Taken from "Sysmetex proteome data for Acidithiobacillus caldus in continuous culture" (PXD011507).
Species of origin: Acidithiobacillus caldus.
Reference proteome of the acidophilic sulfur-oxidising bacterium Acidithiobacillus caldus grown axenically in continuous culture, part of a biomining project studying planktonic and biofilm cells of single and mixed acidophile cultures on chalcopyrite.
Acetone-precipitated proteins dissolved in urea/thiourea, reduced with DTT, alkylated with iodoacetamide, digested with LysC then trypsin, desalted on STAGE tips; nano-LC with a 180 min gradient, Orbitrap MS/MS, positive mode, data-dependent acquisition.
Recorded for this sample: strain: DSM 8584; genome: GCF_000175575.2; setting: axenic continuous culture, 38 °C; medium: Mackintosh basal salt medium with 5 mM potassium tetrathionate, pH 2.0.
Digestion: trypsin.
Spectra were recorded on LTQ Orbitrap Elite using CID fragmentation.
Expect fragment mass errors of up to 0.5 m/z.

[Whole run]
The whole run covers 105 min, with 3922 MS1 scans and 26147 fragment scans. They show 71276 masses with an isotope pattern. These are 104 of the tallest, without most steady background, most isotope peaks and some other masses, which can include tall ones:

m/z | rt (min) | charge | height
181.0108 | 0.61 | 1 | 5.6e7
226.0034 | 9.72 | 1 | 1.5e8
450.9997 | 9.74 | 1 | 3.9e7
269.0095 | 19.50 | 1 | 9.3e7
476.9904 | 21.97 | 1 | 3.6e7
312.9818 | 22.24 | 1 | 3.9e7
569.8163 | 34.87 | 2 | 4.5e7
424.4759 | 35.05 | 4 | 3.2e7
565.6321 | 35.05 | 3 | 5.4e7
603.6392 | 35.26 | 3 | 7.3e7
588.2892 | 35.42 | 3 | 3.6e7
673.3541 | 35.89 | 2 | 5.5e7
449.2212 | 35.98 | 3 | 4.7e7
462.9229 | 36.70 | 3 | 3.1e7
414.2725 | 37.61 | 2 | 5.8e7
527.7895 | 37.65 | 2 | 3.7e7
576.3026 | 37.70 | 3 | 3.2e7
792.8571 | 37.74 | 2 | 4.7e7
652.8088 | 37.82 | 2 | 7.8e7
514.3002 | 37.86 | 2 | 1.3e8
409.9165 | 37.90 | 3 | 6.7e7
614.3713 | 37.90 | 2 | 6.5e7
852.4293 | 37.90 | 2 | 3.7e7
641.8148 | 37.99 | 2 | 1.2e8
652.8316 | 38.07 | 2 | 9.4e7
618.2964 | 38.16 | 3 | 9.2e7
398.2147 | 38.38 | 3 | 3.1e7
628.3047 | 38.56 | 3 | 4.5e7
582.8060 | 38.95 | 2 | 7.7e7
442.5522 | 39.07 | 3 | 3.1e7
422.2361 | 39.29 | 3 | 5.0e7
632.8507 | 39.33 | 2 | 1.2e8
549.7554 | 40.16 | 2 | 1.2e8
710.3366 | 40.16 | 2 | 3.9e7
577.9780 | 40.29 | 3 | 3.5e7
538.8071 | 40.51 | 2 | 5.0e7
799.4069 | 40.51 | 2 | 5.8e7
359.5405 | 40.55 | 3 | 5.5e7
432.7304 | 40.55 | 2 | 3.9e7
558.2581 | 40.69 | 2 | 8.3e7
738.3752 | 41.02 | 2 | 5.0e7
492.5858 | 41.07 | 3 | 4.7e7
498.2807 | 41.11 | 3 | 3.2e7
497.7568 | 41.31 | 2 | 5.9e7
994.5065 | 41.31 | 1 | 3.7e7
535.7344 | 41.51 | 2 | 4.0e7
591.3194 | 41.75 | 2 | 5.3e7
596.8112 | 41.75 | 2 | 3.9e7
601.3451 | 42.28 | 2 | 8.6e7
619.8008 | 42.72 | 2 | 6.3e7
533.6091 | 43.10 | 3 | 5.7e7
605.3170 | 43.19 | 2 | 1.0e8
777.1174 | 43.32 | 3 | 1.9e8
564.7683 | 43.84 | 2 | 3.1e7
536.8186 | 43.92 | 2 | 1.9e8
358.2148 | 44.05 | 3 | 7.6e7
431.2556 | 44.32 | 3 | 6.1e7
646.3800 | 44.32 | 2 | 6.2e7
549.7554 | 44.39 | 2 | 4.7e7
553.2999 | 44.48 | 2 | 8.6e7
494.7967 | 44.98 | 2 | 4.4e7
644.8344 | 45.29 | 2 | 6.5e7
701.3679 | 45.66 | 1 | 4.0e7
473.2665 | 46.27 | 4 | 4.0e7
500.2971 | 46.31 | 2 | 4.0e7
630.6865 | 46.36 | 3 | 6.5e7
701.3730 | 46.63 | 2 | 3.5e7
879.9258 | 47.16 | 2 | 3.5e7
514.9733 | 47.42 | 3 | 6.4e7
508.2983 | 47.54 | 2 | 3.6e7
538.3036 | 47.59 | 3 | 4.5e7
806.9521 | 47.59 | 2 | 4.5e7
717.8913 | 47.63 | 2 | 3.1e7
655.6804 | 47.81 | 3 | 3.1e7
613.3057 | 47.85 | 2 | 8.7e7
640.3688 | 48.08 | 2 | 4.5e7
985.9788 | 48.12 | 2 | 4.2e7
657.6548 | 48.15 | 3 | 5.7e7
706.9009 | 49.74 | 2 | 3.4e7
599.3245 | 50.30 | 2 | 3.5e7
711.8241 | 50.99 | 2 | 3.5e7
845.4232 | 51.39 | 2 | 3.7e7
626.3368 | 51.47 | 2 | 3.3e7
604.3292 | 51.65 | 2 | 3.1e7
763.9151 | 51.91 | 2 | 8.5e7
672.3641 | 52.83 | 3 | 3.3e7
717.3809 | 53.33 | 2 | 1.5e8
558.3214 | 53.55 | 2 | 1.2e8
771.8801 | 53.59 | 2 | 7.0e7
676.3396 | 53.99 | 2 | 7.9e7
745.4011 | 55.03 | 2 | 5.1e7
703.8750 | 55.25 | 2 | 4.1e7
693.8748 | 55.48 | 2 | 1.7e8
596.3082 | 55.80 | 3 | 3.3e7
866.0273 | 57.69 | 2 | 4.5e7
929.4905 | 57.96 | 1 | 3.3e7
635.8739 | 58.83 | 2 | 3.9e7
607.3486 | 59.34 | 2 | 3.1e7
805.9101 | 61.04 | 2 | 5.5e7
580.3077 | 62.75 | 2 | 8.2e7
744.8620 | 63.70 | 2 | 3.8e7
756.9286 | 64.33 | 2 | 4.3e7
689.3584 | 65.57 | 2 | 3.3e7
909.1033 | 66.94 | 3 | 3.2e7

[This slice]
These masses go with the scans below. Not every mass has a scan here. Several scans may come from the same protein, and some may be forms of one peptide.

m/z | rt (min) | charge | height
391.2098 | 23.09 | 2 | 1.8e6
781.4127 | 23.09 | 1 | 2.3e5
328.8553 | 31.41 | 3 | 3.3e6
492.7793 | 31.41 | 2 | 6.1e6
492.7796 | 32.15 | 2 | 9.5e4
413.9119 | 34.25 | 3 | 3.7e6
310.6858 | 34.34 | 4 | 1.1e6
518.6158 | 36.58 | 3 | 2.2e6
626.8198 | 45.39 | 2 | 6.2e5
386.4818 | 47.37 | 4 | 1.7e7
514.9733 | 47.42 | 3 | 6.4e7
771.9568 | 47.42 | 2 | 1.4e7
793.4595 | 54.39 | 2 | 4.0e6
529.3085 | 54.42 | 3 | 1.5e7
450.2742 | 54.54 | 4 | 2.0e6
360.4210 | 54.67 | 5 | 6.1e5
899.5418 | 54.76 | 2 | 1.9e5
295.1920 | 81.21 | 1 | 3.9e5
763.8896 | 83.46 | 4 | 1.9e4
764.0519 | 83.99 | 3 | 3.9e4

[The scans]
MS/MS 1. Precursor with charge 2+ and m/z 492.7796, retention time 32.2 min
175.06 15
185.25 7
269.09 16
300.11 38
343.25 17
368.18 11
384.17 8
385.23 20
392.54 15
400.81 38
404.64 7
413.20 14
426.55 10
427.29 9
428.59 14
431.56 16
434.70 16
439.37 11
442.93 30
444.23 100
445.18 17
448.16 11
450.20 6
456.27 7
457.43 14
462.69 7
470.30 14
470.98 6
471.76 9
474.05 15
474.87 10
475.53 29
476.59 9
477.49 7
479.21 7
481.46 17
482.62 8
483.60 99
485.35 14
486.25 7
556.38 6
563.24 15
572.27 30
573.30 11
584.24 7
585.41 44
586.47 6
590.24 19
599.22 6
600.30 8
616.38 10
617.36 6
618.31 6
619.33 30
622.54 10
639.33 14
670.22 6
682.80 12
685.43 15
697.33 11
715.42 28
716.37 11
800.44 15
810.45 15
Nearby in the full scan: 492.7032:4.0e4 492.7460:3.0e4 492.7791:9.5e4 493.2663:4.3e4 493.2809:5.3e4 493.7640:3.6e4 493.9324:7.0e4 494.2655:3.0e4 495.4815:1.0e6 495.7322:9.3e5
Peak assignments:
175.06: y1
185.25: b2
300.11: b3
343.25: y6^2
400.81: y7^2
413.20: b4
444.23: y4
445.18: y4+i
457.43: y8^2
483.60: precursor-H2O^2
572.27: y5
573.30: y5+i
685.43: y6
800.44: y7
810.45: b8
What it could be:
- ALDLKPGDR (99%)

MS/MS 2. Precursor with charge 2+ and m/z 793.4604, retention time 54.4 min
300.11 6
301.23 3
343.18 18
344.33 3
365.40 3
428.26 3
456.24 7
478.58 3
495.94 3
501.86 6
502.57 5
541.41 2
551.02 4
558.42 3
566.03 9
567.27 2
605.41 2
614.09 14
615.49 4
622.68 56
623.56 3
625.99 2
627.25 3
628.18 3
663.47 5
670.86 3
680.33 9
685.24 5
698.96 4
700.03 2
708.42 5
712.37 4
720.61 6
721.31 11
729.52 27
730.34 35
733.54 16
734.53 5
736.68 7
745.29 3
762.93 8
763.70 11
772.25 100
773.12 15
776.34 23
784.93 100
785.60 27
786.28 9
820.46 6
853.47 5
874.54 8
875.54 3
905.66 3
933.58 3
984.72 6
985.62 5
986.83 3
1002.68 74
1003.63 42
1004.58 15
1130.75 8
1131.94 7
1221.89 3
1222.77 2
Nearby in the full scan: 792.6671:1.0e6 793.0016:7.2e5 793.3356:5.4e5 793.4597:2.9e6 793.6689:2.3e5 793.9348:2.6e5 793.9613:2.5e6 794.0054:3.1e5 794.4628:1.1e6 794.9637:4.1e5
Peak assignments:
343.18: b3
365.40: y3
428.26: a4
456.24: b4
501.86: y9^2
566.03: y10^2
622.68: y11^2
663.47: b6-H2O
680.33: y12^2
733.54: y6
734.53: y6+i
784.93: precursor-H2O^2
853.47: b8
905.66: y8
1002.68: y9
1003.63: y9+i
1130.75: y10
1131.94: y10+i
1221.89: b11
1222.77: b11+i
What it could be:
- [Carbamyl]-ALDLKPGDRVLFAK (85%)

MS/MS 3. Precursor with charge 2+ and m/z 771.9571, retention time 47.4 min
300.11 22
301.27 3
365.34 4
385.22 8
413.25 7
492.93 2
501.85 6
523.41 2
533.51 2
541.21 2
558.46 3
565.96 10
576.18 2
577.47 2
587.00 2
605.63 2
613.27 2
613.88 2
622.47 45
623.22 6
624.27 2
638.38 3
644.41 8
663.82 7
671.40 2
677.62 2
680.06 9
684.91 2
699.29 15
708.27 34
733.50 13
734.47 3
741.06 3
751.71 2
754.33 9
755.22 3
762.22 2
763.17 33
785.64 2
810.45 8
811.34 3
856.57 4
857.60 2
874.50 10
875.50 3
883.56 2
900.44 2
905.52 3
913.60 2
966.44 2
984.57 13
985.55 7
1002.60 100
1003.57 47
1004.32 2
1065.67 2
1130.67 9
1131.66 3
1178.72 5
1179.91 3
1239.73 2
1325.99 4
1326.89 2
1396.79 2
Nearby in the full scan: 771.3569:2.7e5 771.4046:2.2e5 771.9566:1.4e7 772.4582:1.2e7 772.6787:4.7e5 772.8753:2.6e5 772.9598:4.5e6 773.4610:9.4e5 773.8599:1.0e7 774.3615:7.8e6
Compared with scan 2, this peptide measures about 43.01 Da lighter. Shared peaks include scan 2's y6, y8, y9, y9^2, y10, y10^2, y11^2 and y12^2. Moved by the same mass: scan 2's b3 to 300.11, b4 to 413.25, b8 to 810.45, b11 to 1178.72.
Peak assignments:
300.11: b3
365.34: y3
385.22: a4
413.25: b4
501.85: y9^2
523.41: b5-H2O
565.96: y10^2
577.47: y5
622.47: y11^2
638.38: b6
680.06: y12^2
699.29: b13^2
733.50: y6
734.47: y6+i
763.17: precursor-H2O^2
810.45: b8
811.34: b8+i
905.52: y8
966.44: b9
984.57: y9-H2O
1002.60: y9
1003.57: y9+i
1065.67: b10
1130.67: y10
1131.66: y10+i
1178.72: b11
1179.91: b11+i
1396.79: b13
What it could be:
- ALDLKPGDRVLFAK (99%)

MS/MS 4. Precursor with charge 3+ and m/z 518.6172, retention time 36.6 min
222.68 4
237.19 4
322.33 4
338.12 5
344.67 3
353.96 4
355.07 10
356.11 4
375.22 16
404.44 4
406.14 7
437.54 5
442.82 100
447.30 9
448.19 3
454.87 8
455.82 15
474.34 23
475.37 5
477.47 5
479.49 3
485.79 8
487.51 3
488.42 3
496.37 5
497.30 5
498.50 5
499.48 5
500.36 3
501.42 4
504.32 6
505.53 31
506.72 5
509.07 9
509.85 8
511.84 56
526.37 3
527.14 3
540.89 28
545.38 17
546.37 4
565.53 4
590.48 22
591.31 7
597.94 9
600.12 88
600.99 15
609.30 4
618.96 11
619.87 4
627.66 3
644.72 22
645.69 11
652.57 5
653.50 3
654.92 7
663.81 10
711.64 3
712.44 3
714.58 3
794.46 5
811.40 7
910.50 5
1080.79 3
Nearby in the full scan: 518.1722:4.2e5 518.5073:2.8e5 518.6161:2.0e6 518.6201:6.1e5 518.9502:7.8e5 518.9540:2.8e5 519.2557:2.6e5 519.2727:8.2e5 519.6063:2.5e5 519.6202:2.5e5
Peak assignments: no assignments
What it could be: none found

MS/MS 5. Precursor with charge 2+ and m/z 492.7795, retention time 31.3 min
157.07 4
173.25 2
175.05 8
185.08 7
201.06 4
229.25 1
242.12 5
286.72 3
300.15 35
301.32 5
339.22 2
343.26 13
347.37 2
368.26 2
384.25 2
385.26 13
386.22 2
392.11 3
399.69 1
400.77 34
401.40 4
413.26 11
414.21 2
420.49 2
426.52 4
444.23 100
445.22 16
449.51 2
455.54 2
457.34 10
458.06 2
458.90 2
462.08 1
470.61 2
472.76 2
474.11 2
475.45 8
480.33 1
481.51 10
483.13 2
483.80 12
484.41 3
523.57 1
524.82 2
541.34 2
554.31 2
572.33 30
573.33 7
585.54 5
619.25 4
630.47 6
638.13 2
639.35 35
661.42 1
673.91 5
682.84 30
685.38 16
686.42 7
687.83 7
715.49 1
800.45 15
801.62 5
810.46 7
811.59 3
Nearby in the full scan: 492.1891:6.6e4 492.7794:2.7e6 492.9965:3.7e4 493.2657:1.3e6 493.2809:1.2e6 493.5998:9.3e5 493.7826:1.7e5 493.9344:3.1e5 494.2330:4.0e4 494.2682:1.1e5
Same precursor as scan 1. The peaks in common include that scan's y1, y4, y5, y6, y6^2, y7, y7^2 and y8^2.
Peak assignments:
175.05: y1
185.08: b2
286.72: y5^2
300.15: b3
343.26: y6^2
385.26: a4
400.77: y7^2
413.26: b4
414.21: b4+i
444.23: y4
445.22: y4+i
457.34: y8^2
483.80: precursor-H2O^2
541.34: b5
554.31: y5-H2O
572.33: y5
573.33: y5+i
685.38: y6
686.42: y6+i
800.45: y7
801.62: y7+i
810.46: b8
811.59: b8+i
What it could be:
- ALDLKPGDR (99%)

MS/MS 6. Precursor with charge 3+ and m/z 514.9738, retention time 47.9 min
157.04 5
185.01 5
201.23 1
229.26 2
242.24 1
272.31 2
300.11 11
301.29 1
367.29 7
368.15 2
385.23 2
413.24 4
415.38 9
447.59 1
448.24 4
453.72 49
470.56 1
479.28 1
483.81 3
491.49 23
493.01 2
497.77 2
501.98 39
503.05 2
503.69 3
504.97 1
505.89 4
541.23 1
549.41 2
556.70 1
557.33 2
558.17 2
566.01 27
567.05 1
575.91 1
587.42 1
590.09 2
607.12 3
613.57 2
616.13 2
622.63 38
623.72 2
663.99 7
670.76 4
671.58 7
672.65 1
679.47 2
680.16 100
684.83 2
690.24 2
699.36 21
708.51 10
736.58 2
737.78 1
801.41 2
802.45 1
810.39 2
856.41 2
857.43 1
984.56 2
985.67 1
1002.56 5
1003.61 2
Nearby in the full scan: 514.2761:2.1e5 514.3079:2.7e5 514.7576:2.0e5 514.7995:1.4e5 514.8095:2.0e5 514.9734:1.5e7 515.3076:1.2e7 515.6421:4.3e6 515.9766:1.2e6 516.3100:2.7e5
Same neutral mass as scan 3, at another charge and at about the same time. The peaks in common include scan 3's b4, b8, b13^2, y9, y9^2, y10^2, y11^2 and y12^2.
Peak assignments:
157.04: a2
185.01: b2
300.11: b3
367.29: y6^2
385.23: a4
413.24: b4
415.38: y11^3
453.72: y8^2 or y12^3
483.81: b9^2
491.49: y13^3
501.98: y9^2
566.01: y10^2
622.63: y11^2
680.16: y12^2
699.36: b13^2
736.58: y13^2
810.39: b8
1002.56: y9
1003.61: y9+i
What it could be:
- ALDLKPGDRVLFAK (99%)

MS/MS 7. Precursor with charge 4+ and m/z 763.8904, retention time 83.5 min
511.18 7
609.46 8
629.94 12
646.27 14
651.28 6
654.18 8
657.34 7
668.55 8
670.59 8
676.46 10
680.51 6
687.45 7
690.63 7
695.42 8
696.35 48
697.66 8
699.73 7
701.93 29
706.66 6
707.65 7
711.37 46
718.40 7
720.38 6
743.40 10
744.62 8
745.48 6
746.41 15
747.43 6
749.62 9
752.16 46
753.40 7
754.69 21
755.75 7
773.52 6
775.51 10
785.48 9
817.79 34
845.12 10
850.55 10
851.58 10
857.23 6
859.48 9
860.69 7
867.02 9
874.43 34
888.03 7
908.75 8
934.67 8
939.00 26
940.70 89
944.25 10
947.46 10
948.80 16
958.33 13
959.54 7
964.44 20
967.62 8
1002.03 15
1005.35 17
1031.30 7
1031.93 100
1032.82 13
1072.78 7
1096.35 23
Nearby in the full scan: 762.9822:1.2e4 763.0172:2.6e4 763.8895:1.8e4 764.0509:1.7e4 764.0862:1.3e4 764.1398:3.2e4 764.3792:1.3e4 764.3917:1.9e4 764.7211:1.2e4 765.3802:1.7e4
Peak assignments:
676.46: y6
711.37: y12^2
746.41: b7-NH3
747.43: b7-NH3+i
775.51: y7
817.79: y14^2
874.43: y15^2
1005.35: y9
1031.93: y18^2
1096.35: y19^2
What it could be:
- YAGTEIKVEGEELLVMREDDVMAVIDK (90%)

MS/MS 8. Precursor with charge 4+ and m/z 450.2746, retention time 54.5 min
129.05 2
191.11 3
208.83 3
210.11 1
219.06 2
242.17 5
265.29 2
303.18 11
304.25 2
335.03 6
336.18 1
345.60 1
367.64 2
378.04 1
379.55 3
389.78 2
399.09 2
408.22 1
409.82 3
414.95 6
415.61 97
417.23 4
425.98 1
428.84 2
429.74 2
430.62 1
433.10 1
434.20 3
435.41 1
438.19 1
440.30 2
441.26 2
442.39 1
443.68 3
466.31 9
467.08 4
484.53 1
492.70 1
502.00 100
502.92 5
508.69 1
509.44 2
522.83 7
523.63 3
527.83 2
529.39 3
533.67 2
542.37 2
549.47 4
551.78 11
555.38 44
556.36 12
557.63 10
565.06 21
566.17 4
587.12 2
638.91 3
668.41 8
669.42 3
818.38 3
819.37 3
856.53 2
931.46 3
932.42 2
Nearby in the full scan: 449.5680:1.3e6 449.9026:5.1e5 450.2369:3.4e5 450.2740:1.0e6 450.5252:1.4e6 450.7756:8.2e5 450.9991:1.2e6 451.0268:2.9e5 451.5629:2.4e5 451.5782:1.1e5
Against scan 3, the neutral mass is about 255.17 Da heavier. The peaks in common include that scan's y9^2. Moved by the same mass: that scan's b3 to 555.38 (b5 here), b4 to 668.41 (b6 here).
Peak assignments:
415.61: y11^3
502.00: y9^2
551.78: b15^3
555.38: b5
556.36: b5+i
668.41: b6
669.42: b6+i
What it could be:
- VRALDLKPGDRVLFAK (98%)

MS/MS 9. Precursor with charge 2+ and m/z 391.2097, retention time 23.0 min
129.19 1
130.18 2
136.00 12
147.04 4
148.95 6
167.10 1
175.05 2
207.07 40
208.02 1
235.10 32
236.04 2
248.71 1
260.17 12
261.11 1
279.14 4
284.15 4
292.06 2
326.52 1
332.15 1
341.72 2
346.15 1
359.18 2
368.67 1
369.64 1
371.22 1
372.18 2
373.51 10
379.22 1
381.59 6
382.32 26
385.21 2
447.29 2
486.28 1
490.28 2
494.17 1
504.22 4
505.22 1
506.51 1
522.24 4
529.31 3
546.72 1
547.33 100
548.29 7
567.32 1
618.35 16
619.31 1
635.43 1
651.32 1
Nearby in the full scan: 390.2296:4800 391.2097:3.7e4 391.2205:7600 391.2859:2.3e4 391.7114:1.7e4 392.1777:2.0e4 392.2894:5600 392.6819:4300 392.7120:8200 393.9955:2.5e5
Peak assignments:
147.04: y1
207.07: a2
235.10: b2
260.17: y2
382.32: precursor-H2O^2
504.22: b5-H2O
505.22: b5-H2O+i
522.24: b5
529.31: y5-H2O
547.33: y5
548.29: y5+i
618.35: y6
619.31: y6+i
What it could be:
- YAGTEIK (99%)

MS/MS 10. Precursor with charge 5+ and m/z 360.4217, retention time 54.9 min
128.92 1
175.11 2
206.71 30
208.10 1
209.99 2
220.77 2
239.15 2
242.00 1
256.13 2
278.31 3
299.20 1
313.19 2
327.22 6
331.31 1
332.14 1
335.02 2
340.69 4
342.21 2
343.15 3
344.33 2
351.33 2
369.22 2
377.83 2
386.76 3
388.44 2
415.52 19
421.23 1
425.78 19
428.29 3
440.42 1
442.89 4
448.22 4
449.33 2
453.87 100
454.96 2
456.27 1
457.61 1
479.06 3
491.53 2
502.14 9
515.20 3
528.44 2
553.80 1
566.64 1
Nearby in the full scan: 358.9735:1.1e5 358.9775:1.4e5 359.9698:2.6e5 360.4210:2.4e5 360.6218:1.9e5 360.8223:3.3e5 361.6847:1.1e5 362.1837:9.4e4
Peak assignments:
278.31: b5^2
327.22: b3
415.52: y11^3
502.14: y9^2
What it could be:
- VRALDLKPGDRVLFAK (95%)

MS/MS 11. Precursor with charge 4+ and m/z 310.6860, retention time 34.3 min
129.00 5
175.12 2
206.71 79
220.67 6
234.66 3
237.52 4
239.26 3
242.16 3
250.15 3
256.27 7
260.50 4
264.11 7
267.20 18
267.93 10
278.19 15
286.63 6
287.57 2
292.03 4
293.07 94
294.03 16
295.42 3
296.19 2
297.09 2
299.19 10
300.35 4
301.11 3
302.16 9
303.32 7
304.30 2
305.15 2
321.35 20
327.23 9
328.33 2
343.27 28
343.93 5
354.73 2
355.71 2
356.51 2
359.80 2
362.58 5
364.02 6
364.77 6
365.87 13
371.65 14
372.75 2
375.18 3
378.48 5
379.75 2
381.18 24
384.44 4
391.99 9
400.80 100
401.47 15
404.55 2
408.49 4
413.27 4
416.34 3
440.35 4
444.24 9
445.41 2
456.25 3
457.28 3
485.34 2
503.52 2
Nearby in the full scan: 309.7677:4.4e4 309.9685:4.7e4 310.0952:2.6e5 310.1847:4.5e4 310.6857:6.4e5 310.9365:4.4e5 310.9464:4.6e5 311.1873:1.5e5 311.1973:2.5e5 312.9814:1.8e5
Relative to scan 1, this peptide measures about 255.17 Da heavier. The peaks in common include scan 1's y4, y6^2 and y7^2. Shifted by that mass: scan 1's b2 to 440.35 (b4 here).
Peak assignments:
256.27: b2
299.19: a3
327.23: b3
343.27: y6^2
381.18: y10^3
400.80: y7^2
440.35: b4
444.24: y4
445.41: y4+i
What it could be:
- VRALDLKPGDR (99%)

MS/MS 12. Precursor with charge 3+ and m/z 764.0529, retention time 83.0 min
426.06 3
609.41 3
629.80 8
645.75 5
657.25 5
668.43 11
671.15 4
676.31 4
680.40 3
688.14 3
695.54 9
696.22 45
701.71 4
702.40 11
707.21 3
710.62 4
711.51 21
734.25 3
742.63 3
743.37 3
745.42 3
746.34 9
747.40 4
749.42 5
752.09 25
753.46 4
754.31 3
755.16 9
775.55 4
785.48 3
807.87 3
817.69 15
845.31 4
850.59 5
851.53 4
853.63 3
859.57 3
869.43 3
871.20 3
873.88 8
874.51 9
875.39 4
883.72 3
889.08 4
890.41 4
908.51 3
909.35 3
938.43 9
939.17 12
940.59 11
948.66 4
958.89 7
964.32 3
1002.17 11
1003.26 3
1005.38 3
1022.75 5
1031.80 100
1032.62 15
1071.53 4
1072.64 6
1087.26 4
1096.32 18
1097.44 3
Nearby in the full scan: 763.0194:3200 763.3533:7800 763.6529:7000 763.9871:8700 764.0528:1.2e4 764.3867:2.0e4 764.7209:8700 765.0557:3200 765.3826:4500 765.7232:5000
Relative to scan 7, this peptide measures about 762.40 Da lighter. Shared peaks include that scan's y6, y7, y9, y12^2, y14^2, y18^2 and y19^2.
Peak assignments:
657.25: b6
676.31: y6
702.40: y12-H2O^2
711.51: y12^2
752.09: y13-H2O^2
775.55: y7
817.69: y14^2
869.43: b8
873.88: y15^2 or b15^2
890.41: y8
938.43: y16^2
1005.38: y9
1031.80: y18^2
1096.32: y19^2
What it could be:
- VEGEELLVMREDDVMAVIDK (99%)

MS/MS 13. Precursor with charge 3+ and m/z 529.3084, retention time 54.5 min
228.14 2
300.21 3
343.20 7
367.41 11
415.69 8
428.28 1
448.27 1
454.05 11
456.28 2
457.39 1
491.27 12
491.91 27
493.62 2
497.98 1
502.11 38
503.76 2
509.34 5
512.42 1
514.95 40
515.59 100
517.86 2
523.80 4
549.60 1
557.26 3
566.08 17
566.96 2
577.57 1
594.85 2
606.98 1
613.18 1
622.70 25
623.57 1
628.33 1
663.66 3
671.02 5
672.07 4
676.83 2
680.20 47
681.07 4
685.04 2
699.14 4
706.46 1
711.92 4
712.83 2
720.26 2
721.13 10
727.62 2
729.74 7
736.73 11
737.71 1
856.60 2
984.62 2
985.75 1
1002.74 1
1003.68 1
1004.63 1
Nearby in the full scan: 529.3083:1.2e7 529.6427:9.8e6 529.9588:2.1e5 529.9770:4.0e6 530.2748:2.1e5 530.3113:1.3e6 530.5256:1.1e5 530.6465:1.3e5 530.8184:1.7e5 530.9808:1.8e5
The same neutral mass as scan 2, in a different charge state and at about the same time. Shared peaks include scan 2's b3, y9^2, y10^2, y11^2 and y12^2.
Peak assignments:
228.14: b2
343.20: b3
367.41: y6^2
415.69: y11^3 or y7-H2O^2
491.27: y13^3
502.11: y9^2
566.08: y10^2
622.70: y11^2
671.02: y12-H2O^2
680.20: y12^2
736.73: y13^2
What it could be:
- [Carbamyl]-ALDLKPGDRVLFAK (85%)

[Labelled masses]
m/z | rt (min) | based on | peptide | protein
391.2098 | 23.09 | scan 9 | YAGTEIK | groES
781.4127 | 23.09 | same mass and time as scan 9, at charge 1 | YAGTEIK | groES
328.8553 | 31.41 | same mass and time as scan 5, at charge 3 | ALDLKPGDR | groES
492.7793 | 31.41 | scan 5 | ALDLKPGDR | groES
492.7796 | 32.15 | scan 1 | ALDLKPGDR | groES
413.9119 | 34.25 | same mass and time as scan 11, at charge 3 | VRALDLKPGDR | groES
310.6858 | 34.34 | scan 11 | VRALDLKPGDR | groES
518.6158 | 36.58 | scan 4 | unassigned | -
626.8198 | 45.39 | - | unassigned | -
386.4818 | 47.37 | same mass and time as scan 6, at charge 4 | ALDLKPGDRVLFAK | groES
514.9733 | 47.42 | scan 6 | ALDLKPGDRVLFAK | groES
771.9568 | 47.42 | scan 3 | ALDLKPGDRVLFAK | groES
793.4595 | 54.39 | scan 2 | [Carbamyl]-ALDLKPGDRVLFAK | groES
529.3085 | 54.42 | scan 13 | [Carbamyl]-ALDLKPGDRVLFAK | groES
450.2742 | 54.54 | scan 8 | VRALDLKPGDRVLFAK | groES
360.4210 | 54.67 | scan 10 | VRALDLKPGDRVLFAK | groES
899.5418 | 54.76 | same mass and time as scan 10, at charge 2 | VRALDLKPGDRVLFAK | groES
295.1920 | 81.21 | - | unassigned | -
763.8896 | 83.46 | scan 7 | YAGTEIKVEGEELLVMREDDVMAVIDK | groES
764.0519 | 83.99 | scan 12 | VEGEELLVMREDDVMAVIDK | groES

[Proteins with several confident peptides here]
- Scans 1, 2, 3, 5, 6, 7, 8, 9, 10, 11, 12 and 13: 7 peptides of Co-chaperonin GroES (groES, A0A1E7YR33). These scans cover residues 54-96 of its 96 residues.